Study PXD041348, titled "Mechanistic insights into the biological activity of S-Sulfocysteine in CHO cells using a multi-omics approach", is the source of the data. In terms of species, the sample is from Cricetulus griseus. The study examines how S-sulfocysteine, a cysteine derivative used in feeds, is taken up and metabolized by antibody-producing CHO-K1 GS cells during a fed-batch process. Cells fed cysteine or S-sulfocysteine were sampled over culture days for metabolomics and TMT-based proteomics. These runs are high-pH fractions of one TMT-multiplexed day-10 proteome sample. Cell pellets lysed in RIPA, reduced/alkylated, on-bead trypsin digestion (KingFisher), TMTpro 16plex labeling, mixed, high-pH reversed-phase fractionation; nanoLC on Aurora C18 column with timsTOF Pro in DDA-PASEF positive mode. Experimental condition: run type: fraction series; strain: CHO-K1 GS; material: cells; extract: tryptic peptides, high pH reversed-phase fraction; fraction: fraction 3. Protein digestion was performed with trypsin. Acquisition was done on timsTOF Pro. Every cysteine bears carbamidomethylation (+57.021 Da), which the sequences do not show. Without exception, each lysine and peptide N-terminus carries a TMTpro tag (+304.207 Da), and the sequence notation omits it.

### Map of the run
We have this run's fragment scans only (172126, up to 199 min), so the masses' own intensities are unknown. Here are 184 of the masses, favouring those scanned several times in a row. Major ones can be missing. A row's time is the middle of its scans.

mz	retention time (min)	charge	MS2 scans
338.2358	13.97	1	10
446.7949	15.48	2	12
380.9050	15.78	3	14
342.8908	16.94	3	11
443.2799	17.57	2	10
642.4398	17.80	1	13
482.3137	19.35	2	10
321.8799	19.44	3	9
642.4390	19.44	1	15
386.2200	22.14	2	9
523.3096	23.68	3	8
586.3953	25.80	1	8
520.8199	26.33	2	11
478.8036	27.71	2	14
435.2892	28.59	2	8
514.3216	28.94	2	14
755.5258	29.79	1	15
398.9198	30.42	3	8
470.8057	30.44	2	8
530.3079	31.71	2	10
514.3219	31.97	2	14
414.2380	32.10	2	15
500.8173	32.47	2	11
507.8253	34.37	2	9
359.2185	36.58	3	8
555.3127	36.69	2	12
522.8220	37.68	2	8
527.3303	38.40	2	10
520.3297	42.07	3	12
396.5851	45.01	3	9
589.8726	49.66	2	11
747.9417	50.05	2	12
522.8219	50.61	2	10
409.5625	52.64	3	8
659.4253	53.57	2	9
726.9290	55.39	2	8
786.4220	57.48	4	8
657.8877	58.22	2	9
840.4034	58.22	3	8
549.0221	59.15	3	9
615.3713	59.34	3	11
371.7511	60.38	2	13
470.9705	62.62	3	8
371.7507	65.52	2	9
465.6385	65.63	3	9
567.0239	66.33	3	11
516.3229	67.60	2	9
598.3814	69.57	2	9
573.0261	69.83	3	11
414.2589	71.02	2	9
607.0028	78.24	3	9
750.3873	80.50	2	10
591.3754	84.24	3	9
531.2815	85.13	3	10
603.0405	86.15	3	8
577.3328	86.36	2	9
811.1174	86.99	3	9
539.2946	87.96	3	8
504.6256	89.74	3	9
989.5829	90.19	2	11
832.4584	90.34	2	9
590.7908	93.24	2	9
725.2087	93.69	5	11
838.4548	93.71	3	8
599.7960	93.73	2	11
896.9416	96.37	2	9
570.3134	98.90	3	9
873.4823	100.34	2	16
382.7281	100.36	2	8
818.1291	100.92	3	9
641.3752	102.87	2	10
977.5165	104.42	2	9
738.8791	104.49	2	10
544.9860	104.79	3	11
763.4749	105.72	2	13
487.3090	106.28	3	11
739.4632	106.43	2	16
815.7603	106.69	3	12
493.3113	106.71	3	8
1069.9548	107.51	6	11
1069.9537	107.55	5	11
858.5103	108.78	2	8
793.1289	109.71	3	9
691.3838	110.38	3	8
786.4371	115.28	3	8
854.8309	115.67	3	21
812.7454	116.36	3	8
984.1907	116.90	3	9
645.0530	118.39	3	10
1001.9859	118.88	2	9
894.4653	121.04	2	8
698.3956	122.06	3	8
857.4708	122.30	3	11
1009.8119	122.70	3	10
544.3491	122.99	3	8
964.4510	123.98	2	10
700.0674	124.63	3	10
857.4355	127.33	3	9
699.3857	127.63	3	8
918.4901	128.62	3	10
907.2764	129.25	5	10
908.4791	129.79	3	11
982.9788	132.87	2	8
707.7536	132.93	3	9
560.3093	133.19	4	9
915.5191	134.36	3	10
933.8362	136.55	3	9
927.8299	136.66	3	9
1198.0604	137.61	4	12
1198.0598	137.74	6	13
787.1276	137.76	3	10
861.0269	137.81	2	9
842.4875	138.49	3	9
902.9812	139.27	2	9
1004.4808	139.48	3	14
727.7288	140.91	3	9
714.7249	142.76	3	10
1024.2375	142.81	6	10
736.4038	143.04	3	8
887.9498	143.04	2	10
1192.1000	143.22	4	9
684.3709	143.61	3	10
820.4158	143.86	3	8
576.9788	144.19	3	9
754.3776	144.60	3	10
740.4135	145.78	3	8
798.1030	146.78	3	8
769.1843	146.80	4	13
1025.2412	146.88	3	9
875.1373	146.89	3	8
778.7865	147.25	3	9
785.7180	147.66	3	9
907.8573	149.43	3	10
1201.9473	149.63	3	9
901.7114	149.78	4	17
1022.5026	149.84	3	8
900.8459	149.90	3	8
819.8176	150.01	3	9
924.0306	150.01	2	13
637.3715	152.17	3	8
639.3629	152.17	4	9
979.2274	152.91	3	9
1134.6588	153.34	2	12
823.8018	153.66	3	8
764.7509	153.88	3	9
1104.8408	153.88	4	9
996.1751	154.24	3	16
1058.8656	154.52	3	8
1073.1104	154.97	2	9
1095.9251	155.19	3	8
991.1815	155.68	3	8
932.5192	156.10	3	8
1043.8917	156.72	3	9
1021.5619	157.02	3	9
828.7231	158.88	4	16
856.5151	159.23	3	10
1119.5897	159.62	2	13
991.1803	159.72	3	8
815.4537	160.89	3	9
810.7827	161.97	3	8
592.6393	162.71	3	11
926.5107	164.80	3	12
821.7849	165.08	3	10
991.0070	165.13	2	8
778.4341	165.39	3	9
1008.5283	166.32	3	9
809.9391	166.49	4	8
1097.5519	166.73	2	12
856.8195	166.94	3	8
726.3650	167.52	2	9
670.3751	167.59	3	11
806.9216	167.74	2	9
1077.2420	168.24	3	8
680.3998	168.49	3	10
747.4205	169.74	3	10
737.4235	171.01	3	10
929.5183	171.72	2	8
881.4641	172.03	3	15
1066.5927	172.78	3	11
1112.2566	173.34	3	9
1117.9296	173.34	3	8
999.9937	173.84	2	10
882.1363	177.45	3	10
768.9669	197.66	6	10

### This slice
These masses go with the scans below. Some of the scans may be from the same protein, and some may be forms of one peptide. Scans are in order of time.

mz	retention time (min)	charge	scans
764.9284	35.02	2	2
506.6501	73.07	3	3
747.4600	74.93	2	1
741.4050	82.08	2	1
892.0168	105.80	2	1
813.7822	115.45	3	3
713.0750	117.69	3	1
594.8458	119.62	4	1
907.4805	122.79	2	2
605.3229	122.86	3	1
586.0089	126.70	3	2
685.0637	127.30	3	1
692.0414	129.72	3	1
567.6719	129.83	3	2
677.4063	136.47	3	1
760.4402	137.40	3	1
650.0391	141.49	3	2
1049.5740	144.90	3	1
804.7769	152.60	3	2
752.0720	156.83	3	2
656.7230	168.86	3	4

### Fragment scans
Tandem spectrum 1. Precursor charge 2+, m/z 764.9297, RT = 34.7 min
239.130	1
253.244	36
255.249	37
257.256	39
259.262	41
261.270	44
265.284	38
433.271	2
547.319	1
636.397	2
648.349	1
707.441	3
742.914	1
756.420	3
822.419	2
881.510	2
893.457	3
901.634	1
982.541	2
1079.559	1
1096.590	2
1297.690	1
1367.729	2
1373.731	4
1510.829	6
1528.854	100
Matched peaks: 636.397 (y3 +GQK); 707.441 (y4 +A); 881.510 (y6 +SS); 982.541 (y7 +T); 1096.590 (y8 +N); 433.271 (b1 +Q); 547.319 (b2 +N); 822.419 (b5 +TSS); 893.457 (b6 +A); 1079.559 (y8-NH3); 756.420 (precursor-NH3(2+)); 1528.854 (precursor)
Leading candidate: QNTSSAGQK
Confidence: 0.90
Source protein: Nesprin-2 (Syne2, A0A8C2MA03)

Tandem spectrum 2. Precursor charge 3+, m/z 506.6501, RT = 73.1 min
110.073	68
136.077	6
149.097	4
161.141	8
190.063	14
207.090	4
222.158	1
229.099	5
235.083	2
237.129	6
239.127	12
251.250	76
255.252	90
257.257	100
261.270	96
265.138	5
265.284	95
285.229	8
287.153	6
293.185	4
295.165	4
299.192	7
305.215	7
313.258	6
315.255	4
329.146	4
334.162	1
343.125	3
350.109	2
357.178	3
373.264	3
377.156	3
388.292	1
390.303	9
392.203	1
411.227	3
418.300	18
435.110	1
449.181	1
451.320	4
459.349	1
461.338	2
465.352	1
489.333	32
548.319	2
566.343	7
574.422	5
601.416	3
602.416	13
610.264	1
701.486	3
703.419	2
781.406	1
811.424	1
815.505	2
Matched peaks: 451.320 (y1 +K); 566.343 (y2 +D); 418.300 (b1 +I); 489.333 (b2 +A); 602.416 (b3 +I); 701.486 (b4 +V); 390.303 (a1); 461.338 (a2); 574.422 (a3); 110.073 (imm H); 305.215 (cleaved tag)
Leading candidate: IAIVNHDK
Confidence: 0.99
Source protein: ATP-binding cassette sub-family E member 1 (H671_3g9711, A0A061I9K1)

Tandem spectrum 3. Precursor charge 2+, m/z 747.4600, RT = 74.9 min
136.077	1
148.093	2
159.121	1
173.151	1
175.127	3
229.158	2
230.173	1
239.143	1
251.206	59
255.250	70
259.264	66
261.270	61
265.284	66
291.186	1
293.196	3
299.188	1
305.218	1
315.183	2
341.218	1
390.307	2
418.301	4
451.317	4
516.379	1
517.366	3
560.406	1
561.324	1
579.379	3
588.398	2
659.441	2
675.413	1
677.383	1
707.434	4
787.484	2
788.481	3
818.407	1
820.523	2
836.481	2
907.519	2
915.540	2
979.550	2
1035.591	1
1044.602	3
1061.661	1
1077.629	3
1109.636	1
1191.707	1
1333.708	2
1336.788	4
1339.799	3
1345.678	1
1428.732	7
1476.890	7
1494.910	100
Matched peaks: 451.317 (y1 +K); 579.379 (y2 +Q); 707.434 (y3 +Q); 820.523 (y4 +L); 1061.661 (y6 +QI); 561.324 (b2 +QQ); 787.484 (b4 +IL); 915.540 (b5 +Q)
Leading candidate: QQILQQK
Confidence: 0.60
Next best: QQLIQQK - 0.30
Source protein: Nesprin-2 (Syne2, A0A8C2MA03)
Looks chimeric with: LVAAEQQK/2 at m/z 747.96, with 517.366 (b2); 588.398 (b3); 659.441 (b4); 788.481 (b5); 836.481 (y4); 1044.602 (b7)

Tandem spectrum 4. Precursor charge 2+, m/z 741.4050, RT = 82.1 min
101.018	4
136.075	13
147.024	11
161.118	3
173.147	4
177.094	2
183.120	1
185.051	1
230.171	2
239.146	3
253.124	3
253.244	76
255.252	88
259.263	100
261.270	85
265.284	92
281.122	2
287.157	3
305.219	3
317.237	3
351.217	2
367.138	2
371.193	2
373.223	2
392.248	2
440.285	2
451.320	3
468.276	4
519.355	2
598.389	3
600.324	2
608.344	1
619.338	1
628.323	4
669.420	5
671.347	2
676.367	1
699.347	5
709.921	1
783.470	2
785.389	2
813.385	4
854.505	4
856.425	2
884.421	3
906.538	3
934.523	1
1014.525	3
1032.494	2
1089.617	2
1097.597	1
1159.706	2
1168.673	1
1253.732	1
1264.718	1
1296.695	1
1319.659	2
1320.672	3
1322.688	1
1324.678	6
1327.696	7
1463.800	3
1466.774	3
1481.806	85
Matched peaks: 451.320 (y1 +K); 598.389 (y2 +F); 669.420 (y3 +A); 783.470 (y4 +N); 854.505 (y5 +A); 1014.525 (y6 +C); 468.276 (b1 +Y); 699.347 (b3 +CA); 813.385 (b4 +N); 884.421 (b5 +A); 440.285 (a1); 600.324 (a2); 671.347 (a3); 785.389 (a4); 856.425 (a5); 1481.806 (precursor); 136.075 (imm Y)
Leading candidate: YCANAFK
Confidence: 0.90
Source protein: ATP-binding cassette sub-family E member 1 (H671_3g9711, A0A061I9K1)

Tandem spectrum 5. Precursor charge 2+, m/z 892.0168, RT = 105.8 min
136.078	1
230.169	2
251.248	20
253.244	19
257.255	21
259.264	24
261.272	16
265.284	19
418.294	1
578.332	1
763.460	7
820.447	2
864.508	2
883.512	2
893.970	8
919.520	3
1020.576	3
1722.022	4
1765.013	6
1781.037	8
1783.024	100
Matched peaks: 763.460 (y4); 864.508 (y5 +T); 418.294 (b1 +L); 578.332 (b2 +C); 820.447 (b4 +IE); 919.520 (b5 +V); 1020.576 (b6 +T); 883.512 (precursor-NH3(2+)); 1783.024 (precursor)
Leading candidate: LCIEVTPQSK
Confidence: 0.90
Source protein: ATP-binding cassette sub-family E member 1 (H671_3g9711, A0A061I9K1)

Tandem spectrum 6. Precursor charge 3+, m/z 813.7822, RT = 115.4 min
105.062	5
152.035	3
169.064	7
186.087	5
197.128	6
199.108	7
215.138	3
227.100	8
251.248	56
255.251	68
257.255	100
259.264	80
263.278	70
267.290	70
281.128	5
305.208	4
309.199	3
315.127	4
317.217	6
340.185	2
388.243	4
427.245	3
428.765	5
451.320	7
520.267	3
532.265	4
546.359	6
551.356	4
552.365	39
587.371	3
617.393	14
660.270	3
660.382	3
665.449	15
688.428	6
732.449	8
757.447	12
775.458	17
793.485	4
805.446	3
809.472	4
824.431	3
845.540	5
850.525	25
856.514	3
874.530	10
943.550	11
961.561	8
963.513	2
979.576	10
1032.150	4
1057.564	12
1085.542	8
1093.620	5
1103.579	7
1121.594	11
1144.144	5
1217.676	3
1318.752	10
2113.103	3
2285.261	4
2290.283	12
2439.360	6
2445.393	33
Matched peaks: 451.320 (y1 +K); 552.365 (y2 +T); 665.449 (y3 +I); 850.525 (y5 +GQ); 979.576 (y6 +E); 1318.752 (y9 +PEL); 546.359 (b2 +QL); 617.393 (b3 +A); 688.428 (b4 +A); 775.458 (b5 +S); 874.530 (b6 +V); 961.561 (b7 +S); 1121.594 (b8 +C); 824.431 (y12-NH3(2+)); 757.447 (b5-H2O); 856.514 (b6-H2O); 943.550 (b7-H2O); 1103.579 (b8-H2O); 315.127 (internal EGQ); 340.185 (internal PEL)
Leading candidate: QLAASVSCPELEGQITK
Confidence: 0.99
Source protein: Nesprin-2 (Syne2, A0A8C2MA03)

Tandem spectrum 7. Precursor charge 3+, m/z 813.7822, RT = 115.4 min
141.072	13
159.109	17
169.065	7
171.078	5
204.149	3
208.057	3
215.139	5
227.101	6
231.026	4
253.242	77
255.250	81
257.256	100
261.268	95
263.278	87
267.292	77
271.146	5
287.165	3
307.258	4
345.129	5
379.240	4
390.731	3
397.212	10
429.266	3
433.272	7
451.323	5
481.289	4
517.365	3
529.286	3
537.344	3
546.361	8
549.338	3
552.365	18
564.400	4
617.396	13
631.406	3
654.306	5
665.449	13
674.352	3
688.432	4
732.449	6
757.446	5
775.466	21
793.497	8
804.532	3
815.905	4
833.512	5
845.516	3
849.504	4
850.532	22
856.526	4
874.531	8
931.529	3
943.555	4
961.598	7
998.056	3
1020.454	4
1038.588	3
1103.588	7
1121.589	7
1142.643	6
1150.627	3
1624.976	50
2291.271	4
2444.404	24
The same precursor as scan 6 and at about the same time. Shared peaks include that scan's b4, b5, b6, b8, y1, y2, y3 and y5.
Matched peaks: 451.323 (y1 +K); 552.365 (y2 +T); 665.449 (y3 +I); 793.497 (y4 +Q); 850.532 (y5 +G); 433.272 (b1 +Q); 546.361 (b2 +L); 617.396 (b3 +A); 688.432 (b4 +A); 775.466 (b5 +S); 874.531 (b6 +V); 1121.589 (b8 +SC); 833.512 (y5-NH3); 481.289 (y6-H2O(2+)); 757.446 (b5-H2O); 856.526 (b6-H2O); 943.555 (b7-H2O); 1103.588 (b8-H2O)
Leading candidate: QLAASVSCPELEGQITK
Confidence: 0.99
Source protein: Nesprin-2 (Syne2, A0A8C2MA03)

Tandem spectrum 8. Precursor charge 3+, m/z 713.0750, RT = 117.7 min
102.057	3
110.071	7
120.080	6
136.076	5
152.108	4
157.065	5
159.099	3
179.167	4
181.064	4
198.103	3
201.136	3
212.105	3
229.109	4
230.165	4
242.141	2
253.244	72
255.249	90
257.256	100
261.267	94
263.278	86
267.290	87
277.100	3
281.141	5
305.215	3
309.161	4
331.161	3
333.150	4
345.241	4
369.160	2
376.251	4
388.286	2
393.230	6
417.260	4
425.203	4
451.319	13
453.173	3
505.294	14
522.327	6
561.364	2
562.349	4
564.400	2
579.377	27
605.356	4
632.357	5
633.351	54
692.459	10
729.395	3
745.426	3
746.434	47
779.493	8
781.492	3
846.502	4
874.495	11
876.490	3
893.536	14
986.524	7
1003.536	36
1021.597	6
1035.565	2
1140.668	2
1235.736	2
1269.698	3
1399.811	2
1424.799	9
Matched peaks: 451.319 (y1 +K); 579.377 (y2 +Q); 692.459 (y3 +L); 779.493 (y4 +S); 893.536 (y5 +N); 1021.597 (y6 +Q); 376.251 (b1 +A); 505.294 (b2 +E); 633.351 (b3 +Q); 746.434 (b4 +L); 874.495 (b5 +Q); 1003.536 (b6 +E); 561.364 (y2-H2O); 562.349 (y2-NH3); 605.356 (a3); 846.502 (a5); 305.215 (cleaved tag)
Leading candidate: AEQLQELQNSLQK
Confidence: 0.99
Source protein: Nesprin-2 (Syne2, A0A8C2MA03)

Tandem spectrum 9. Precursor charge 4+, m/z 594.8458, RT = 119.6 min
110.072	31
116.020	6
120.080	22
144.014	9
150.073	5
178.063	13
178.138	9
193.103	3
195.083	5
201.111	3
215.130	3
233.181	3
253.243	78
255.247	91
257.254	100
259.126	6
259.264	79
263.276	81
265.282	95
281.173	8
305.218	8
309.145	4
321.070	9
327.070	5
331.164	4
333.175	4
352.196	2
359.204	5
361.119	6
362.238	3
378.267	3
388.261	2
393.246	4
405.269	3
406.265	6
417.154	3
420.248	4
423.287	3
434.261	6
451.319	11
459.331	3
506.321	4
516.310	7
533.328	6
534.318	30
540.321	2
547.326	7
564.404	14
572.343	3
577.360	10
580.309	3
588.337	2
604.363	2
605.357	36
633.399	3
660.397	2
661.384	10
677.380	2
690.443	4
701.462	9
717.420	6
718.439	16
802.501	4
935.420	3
Matched peaks: 451.319 (y1 +K); 564.404 (y2 +L); 701.462 (y3 +H); 802.501 (y4 +T); 406.265 (b1 +T); 534.318 (b2 +Q); 605.357 (b3 +A); 718.439 (b4 +I); 393.246 (y4-NH3(2+)); 516.310 (b2-H2O); 588.337 (b3-NH3); 378.267 (a1); 506.321 (a2); 577.360 (a3); 690.443 (a4); 352.196 (internal LTH); 417.154 (internal CQQ); 110.072 (imm H)
Leading candidate: TQAIVCQQLDLTHLK
Confidence: 0.99
Source protein: ATP-binding cassette sub-family E member 1 (H671_3g9711, A0A061I9K1)

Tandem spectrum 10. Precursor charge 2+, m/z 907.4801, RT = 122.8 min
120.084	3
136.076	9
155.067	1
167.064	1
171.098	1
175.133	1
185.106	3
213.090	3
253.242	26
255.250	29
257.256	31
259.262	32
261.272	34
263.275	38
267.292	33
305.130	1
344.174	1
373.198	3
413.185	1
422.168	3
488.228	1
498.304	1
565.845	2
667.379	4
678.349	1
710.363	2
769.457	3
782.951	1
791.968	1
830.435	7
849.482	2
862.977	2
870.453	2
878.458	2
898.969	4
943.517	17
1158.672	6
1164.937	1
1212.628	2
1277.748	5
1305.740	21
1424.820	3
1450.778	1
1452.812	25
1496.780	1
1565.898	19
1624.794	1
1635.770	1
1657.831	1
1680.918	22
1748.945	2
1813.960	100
Matched peaks: 1158.672 (b5); 1305.740 (b6 +F); 1452.812 (b7 +F); 1565.898 (b8 +L); 1680.918 (b9 +D); 1277.748 (a6); 1424.820 (a7); 898.969 (precursor-NH3(2+)); 1813.960 (precursor); 422.168 (internal SGNY); 136.076 (imm Y)
Leading candidate: KSGNYFFLDD
Confidence: 0.95
Source protein: ATP-binding cassette sub-family E member 1 (H671_3g9711, A0A061I9K1)

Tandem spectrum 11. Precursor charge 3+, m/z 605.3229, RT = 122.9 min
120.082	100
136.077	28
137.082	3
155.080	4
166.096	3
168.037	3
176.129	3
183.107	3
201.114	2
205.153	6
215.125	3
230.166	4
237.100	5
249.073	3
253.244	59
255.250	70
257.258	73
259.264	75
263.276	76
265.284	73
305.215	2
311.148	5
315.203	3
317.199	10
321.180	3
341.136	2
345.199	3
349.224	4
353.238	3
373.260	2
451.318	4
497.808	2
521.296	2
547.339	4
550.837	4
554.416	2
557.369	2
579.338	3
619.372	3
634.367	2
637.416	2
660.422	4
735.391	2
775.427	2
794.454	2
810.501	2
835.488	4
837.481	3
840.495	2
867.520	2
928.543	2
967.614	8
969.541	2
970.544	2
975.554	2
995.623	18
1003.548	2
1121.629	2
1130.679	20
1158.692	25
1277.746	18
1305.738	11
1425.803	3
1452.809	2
Same neutral mass as scan 10, in a different charge state and at about the same time. Recurring here: scan 10's b5, b6 and b7.
Matched peaks: 249.073 (y2 +DD); 995.623 (b4); 1158.692 (b5 +Y); 1305.738 (b6 +F); 1452.809 (b7 +F); 120.082 (imm F); 136.077 (imm Y); 305.215 (cleaved tag); 137.082 (imm Y iso1)
Leading candidate: KSGNYFFLDD
Confidence: 0.95
Source protein: ATP-binding cassette sub-family E member 1 (H671_3g9711, A0A061I9K1)

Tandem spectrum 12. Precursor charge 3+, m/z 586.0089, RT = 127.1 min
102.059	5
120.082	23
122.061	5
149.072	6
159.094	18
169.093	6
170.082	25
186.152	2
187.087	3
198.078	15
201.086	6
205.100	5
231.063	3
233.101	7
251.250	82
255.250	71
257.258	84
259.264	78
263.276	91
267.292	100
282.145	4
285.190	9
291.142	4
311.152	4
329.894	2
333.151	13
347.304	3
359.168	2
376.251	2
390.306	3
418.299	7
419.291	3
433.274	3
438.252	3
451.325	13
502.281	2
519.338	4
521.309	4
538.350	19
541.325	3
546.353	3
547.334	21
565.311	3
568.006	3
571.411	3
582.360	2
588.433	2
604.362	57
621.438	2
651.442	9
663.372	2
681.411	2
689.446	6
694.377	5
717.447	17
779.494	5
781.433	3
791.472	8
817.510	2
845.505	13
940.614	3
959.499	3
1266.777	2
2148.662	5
Matched peaks: 451.325 (y1 +K); 538.350 (y2 +S); 651.442 (y3 +L); 418.299 (b1 +L); 547.334 (b2 +E); 604.362 (b3 +G); 717.447 (b4 +L); 845.505 (b5 +Q); 390.306 (a1); 519.338 (a2); 817.510 (a5)
Leading candidate: LEGLQMELSK
Confidence: 0.99
Source protein: Nesprin-2 (Syne2, A0A8C2MA03)

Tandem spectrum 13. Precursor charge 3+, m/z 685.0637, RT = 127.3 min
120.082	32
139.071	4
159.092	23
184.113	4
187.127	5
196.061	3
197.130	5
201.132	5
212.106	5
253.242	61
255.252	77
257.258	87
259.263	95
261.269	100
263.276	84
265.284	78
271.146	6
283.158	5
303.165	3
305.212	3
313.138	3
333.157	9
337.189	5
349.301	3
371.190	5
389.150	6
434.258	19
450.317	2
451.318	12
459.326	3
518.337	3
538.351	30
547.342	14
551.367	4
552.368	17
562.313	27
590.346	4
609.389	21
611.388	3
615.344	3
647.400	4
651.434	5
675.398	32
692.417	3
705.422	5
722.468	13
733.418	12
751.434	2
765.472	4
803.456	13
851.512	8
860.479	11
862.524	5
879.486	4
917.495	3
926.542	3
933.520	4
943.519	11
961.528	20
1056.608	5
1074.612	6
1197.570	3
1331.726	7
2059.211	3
Matched peaks: 451.318 (y1 +K); 538.351 (y2 +S); 609.389 (y3 +A); 722.468 (y4 +L); 851.512 (y5 +E); 434.258 (b1 +E); 562.313 (b2 +Q); 675.398 (b3 +L); 803.456 (b4 +Q); 860.479 (b5 +G); 961.528 (b6 +T); 1074.612 (b7 +L); 1331.726 (b9 +QE); 943.519 (b6-H2O); 1056.608 (b7-H2O); 647.400 (a3); 371.190 (internal LQE); 305.212 (cleaved tag)
Leading candidate: EQLQGTLQELASK
Confidence: 0.99
Source protein: Nesprin-2 (Syne2, A0A8C2MA03)

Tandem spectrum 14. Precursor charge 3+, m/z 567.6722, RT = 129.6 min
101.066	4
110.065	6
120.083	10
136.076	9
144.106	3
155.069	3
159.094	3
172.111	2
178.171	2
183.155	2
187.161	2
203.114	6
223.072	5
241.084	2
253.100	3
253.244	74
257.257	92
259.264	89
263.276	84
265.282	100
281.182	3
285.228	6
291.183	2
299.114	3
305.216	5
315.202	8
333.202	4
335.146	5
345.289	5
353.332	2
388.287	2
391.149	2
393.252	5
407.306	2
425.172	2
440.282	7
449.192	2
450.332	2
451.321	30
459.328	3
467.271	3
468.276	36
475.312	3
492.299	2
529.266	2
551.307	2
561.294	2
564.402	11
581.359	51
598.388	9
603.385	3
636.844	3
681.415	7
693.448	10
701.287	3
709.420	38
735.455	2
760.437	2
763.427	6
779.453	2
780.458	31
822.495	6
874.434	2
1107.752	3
Matched peaks: 451.321 (y1 +K); 564.402 (y2 +L); 693.448 (y3 +E); 822.495 (y4 +E); 468.276 (b1 +Y); 581.359 (b2 +L); 709.420 (b3 +Q); 780.458 (b4 +A); 763.427 (b4-NH3); 440.282 (a1); 681.415 (a3); 136.076 (imm Y); 305.216 (cleaved tag)
Leading candidate: YLQAVEELK
Confidence: 0.99
Source protein: Nesprin-2 (Syne2, A0A8C2MA03)

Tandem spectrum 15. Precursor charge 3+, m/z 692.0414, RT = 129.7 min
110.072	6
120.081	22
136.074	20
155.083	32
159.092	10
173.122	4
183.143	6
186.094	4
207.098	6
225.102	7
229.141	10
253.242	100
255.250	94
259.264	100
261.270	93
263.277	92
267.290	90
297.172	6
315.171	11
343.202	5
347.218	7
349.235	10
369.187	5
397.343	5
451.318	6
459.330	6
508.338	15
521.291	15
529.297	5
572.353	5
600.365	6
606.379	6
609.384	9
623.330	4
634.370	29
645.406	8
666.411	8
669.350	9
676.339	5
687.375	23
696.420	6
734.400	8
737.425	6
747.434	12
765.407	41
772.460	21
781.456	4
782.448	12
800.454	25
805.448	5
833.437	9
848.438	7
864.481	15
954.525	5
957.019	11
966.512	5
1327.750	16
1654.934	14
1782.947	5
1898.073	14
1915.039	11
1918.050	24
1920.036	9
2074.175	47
Matched peaks: 451.318 (y1 +K); 508.338 (y2 +G); 609.384 (y3 +T); 666.411 (y4 +G); 966.512 (y7 +GEN); 521.291 (b2 +SE); 634.370 (b3 +I); 765.407 (b4 +M); 864.481 (b5 +V); 833.437 (y13-NH3(2+)); 606.379 (a3)
Leading candidate: SEIMVMLGENGTGK
Confidence: 0.90
Source protein: ATP-binding cassette sub-family E member 1 (H671_3g9711, A0A061I9K1)

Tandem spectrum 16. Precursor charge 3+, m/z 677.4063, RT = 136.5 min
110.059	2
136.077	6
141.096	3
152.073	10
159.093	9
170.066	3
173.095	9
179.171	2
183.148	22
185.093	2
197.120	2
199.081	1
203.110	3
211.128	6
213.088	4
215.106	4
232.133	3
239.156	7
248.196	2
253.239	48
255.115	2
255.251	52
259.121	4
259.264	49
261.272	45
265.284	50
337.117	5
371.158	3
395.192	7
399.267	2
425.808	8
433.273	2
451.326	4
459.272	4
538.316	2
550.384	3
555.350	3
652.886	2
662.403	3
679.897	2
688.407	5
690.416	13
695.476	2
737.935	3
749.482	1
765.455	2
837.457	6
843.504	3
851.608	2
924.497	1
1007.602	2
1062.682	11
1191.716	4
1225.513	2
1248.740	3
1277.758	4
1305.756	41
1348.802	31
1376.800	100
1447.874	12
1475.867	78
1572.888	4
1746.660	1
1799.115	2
Matched peaks: 232.133 (y2 +NV); 555.350 (y5 +PIL); 425.808 (b2(2+) +LK); 1062.682 (b4 +PD); 1191.716 (b5 +E); 1248.740 (b6 +G); 1305.756 (b7 +G); 1376.800 (b8 +A); 1475.867 (b9 +V); 843.504 (b11(2+) +PI); 1799.115 (b12 +L); 215.106 (y2-NH3); 538.316 (y5-NH3); 765.455 (y8-NH3); 679.897 (b8-H2O(2+)); 1348.802 (a8); 1447.874 (a9)
Leading candidate: LKPDEGGAVPILNV
Confidence: 0.99
Source protein: ATP-binding cassette sub-family E member 1 (H671_3g9711, A0A061I9K1)

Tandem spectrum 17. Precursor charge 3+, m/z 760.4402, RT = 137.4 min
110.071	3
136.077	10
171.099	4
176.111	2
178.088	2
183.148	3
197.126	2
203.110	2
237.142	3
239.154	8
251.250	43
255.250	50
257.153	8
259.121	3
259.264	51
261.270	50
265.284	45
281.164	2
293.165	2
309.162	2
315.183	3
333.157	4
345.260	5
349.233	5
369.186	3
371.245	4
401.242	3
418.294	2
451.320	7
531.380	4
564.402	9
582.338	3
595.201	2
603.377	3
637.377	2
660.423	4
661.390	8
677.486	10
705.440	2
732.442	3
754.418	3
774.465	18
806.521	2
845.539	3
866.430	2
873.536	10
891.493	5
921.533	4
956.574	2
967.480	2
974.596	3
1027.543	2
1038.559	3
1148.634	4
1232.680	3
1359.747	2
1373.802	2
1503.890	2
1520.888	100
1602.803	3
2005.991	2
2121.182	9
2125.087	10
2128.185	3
Matched peaks: 451.320 (y1 +K); 564.402 (y2 +L); 677.486 (y3 +L); 806.521 (y4 +E); 418.294 (b1 +L); 531.380 (b2 +L); 660.423 (b3 +E); 774.465 (b4 +N); 873.536 (b5 +V); 974.596 (b6 +T); 1359.747 (b9 +QEQ); 1602.803 (b11 +NE); 956.574 (b6-H2O); 845.539 (a5)
Leading candidate: LLENVTQEQNELLK
Confidence: 0.90
Source protein: Nesprin-2 (Syne2, A0A8C2MA03)

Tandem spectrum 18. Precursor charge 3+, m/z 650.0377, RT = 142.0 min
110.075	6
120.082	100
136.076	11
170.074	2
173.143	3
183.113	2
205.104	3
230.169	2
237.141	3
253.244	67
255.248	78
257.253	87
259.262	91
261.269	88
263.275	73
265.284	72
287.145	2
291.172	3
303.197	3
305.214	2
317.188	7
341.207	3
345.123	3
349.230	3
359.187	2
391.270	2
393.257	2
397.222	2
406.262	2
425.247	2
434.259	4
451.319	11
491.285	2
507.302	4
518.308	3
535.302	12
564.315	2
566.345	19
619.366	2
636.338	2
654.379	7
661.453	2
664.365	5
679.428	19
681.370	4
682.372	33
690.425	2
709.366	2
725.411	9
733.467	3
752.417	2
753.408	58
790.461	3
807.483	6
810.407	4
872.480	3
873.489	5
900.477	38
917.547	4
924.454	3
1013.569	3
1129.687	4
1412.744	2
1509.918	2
Matched peaks: 451.319 (y1 +K); 566.345 (y2 +D); 679.428 (y3 +L); 807.483 (y4 +Q); 434.259 (b1 +E); 535.302 (b2 +T); 682.372 (b3 +F); 753.408 (b4 +A); 900.477 (b5 +F); 1013.569 (b6 +I); 790.461 (y4-NH3); 664.365 (b3-H2O); 406.262 (a1); 654.379 (a3); 725.411 (a4); 872.480 (a5); 120.082 (imm F); 305.214 (cleaved tag)
Leading candidate: ETFAFIQQLDK
Confidence: 0.99
Source protein: Nesprin-2 (Syne2, A0A8C2MA03)

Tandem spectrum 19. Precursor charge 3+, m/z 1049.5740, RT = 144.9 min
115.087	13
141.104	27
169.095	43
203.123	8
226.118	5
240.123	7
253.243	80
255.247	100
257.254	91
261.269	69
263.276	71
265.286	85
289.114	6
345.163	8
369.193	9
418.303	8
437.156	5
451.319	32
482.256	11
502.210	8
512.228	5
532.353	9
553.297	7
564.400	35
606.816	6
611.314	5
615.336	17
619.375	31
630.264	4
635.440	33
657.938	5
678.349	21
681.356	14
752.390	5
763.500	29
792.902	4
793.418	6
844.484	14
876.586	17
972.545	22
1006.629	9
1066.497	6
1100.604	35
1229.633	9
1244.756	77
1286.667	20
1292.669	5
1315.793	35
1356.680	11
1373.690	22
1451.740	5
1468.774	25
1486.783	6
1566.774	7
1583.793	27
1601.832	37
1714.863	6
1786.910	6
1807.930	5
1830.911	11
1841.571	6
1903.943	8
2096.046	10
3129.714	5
Matched peaks: 451.319 (y1 +K); 564.400 (y2 +I); 635.440 (y3 +A); 763.500 (y4 +Q); 876.586 (y5 +L); 1244.756 (y9); 1315.793 (y10 +A); 418.303 (b1 +L); 619.375 (b3 +NS); 844.484 (b5 +PQ); 972.545 (b6 +Q); 1100.604 (b7 +Q); 1229.633 (b8 +E); 1286.667 (b9 +G); 1373.690 (b10 +S); 1486.783 (b11 +L); 1356.680 (b10-NH3); 1468.774 (b11-H2O); 1583.793 (b12-H2O)
Leading candidate: LNSPQQQEGSLDMVAPAAELQAIK
Confidence: 0.99
Source protein: Nesprin-2 (Syne2, A0A8C2MA03)

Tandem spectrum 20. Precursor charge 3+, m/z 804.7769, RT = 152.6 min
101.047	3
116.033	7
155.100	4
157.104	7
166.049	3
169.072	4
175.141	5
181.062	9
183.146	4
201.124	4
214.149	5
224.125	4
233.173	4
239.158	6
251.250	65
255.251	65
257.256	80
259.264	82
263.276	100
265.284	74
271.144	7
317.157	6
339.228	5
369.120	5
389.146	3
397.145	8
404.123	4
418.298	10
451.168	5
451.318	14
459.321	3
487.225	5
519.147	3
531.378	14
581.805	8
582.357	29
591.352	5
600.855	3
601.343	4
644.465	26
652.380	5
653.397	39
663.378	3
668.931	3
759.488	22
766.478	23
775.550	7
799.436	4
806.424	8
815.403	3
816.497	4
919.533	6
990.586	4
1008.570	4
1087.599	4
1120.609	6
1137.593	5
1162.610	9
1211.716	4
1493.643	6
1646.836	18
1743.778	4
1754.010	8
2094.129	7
Matched peaks: 451.318 (y1 +K); 582.357 (y2 +M); 653.397 (y3 +A); 766.478 (y4 +L); 1008.570 (y6 +NQ); 418.298 (b1 +L); 531.378 (b2 +L); 644.465 (b3 +L); 759.488 (b4 +D); 919.533 (b5 +C); 1162.610 (b7 +QD); 1646.836 (b11); 1120.609 (y7-NH3); 389.146 (internal LDC); 404.123 (internal DCQ); 519.147 (internal DCQD)
Leading candidate: LLLDCQDIENQLAMK
Confidence: 0.99
Source protein: Nesprin-2 (Syne2, A0A8C2MA03)

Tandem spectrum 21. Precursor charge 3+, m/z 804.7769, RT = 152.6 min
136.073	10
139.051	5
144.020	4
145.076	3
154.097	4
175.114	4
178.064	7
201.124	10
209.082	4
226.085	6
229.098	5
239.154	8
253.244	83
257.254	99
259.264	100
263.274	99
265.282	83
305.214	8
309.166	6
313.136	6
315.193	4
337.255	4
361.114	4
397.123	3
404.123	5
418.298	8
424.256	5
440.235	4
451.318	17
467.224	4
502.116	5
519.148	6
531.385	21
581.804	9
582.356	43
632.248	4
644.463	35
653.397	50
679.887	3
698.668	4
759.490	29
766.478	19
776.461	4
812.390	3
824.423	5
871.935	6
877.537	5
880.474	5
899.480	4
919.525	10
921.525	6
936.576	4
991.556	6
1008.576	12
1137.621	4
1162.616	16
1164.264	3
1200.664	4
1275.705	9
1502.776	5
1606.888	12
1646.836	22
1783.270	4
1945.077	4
The same precursor as scan 20 and at about the same time. Shared peaks include scan 20's b5, b7, b11, y1, y2, y3, y4 and y6.
Matched peaks: 451.318 (y1 +K); 582.356 (y2 +M); 653.397 (y3 +A); 766.478 (y4 +L); 1008.576 (y6 +NQ); 1137.621 (y7 +E); 418.298 (b1 +L); 531.385 (b2 +L); 644.463 (b3 +L); 759.490 (b4 +D); 919.525 (b5 +C); 1162.616 (b7 +QD); 1275.705 (b8 +I); 1646.836 (b11 +ENQ); 991.556 (y6-NH3); 404.123 (internal DCQ); 519.148 (internal DCQD); 305.214 (cleaved tag)
Leading candidate: LLLDCQDIENQLAMK
Confidence: 0.99
Source protein: Nesprin-2 (Syne2, A0A8C2MA03)

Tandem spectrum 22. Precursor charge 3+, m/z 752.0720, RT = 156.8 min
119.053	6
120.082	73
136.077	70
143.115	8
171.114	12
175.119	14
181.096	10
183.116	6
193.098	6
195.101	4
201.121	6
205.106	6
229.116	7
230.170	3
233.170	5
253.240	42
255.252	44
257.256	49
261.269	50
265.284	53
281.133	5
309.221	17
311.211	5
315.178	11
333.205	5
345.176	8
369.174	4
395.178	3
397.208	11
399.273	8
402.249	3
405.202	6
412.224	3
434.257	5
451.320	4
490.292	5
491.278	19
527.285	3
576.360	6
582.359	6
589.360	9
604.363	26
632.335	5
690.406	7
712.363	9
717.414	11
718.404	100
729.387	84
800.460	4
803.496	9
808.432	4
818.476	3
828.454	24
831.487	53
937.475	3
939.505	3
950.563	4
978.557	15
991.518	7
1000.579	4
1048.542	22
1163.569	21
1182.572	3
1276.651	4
Matched peaks: 175.119 (y1 +R); 402.249 (y3 +NL); 632.335 (y5 +TE); 729.387 (y6 +P); 828.454 (y7 +V); 991.518 (y8 +Y); 1048.542 (y9 +G); 1163.569 (y10 +D); 1276.651 (y11 +L); 712.363 (y12(2+) +F); 434.257 (b1 +E); 491.278 (b2 +G); 604.363 (b3 +I); 718.404 (b4 +N); 831.487 (b5 +I); 978.557 (b6 +F); 690.406 (a4); 803.496 (a5); 950.563 (a6); 171.114 (internal GI); 201.121 (internal LD-CO); 229.116 (internal LD); 120.082 (imm F); 136.077 (imm Y)
Leading candidate: EGINIFLDGYVPTENLR
Confidence: 0.99
Source protein: ATP-binding cassette sub-family E member 1 (H671_3g9711, A0A061I9K1)

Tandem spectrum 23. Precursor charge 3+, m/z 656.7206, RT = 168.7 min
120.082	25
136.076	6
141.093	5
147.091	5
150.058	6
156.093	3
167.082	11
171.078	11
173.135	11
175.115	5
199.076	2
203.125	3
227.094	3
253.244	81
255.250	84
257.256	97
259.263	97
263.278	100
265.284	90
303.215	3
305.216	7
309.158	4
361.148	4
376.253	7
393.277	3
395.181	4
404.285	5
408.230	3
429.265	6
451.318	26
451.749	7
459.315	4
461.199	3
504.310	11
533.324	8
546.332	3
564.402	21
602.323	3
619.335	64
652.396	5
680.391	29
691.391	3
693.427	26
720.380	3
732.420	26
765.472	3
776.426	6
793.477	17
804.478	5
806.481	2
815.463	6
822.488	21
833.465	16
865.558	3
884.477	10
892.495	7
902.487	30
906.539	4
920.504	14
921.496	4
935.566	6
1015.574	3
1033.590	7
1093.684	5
Matched peaks: 451.318 (y1 +K); 564.402 (y2 +L); 822.488 (y4 +EE); 935.566 (y5 +L); 376.253 (b1 +A); 504.310 (b2 +Q); 619.335 (b3 +D); 732.420 (b4 +L); 833.465 (b5 +T); 920.504 (b6 +S); 1033.590 (b7 +L); 804.478 (y4-H2O); 815.463 (b5-H2O); 902.487 (b6-H2O); 1015.574 (b7-H2O); 305.216 (cleaved tag)
Leading candidate: AQDLTSLLEELK
Confidence: 0.99
Source protein: Nesprin-2 (Syne2, A0A8C2MA03)

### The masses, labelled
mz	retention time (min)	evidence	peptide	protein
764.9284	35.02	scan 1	QNTSSAGQK	Syne2
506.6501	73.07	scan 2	IAIVNHDK	ATP-binding cassette sub-family E member 1 (A0A061I9K1)
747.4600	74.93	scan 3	QQILQQK (I or L uncertain)	Syne2
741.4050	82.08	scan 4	YCANAFK	ATP-binding cassette sub-family E member 1 (A0A061I9K1)
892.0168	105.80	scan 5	LCIEVTPQSK	ATP-binding cassette sub-family E member 1 (A0A061I9K1)
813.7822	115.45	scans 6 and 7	QLAASVSCPELEGQITK	Syne2
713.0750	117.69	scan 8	AEQLQELQNSLQK	Syne2
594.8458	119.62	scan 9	TQAIVCQQLDLTHLK	ATP-binding cassette sub-family E member 1 (A0A061I9K1)
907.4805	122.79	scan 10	KSGNYFFLDD	ATP-binding cassette sub-family E member 1 (A0A061I9K1)
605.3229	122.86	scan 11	KSGNYFFLDD	ATP-binding cassette sub-family E member 1 (A0A061I9K1)
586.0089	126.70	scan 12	LEGLQMELSK	Syne2
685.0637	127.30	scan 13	EQLQGTLQELASK	Syne2
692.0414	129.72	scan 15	SEIMVMLGENGTGK	ATP-binding cassette sub-family E member 1 (A0A061I9K1)
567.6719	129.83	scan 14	YLQAVEELK	Syne2
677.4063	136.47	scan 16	LKPDEGGAVPILNV	ATP-binding cassette sub-family E member 1 (A0A061I9K1)
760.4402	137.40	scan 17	LLENVTQEQNELLK	Syne2
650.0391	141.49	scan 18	ETFAFIQQLDK	Syne2
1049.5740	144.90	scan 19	LNSPQQQEGSLDMVAPAAELQAIK	Syne2
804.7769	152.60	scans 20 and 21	LLLDCQDIENQLAMK	Syne2
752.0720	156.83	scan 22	EGINIFLDGYVPTENLR	ATP-binding cassette sub-family E member 1 (A0A061I9K1)
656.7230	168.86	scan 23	AQDLTSLLEELK	Syne2

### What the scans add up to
- Scans 1, 3, 6, 7, 8, 12, 13, 14, 17, 18, 19, 20, 21 and 23: 12 peptides of Nesprin-2 (Syne2, A0A8C2MA03). These scans cover residues 891-899, 1785-1791, 2189-2200, 2315-2323, 2650-2673, 3231-3240, 3325-3337, 3616-3628, 3977-3990, 4900-4916, 5204-5218 and 6016-6026 of its 6909 residues.
- Scans 2, 4, 5, 9, 10, 11, 15, 16 and 22: 8 peptides of ATP-binding cassette sub-family E member 1 (H671_3g9711, A0A061I9K1). These scans cover residues 63-70, 92-101, 142-148, 251-265, 362-378, 427-440, 451-464 and 645-654 of its 654 residues.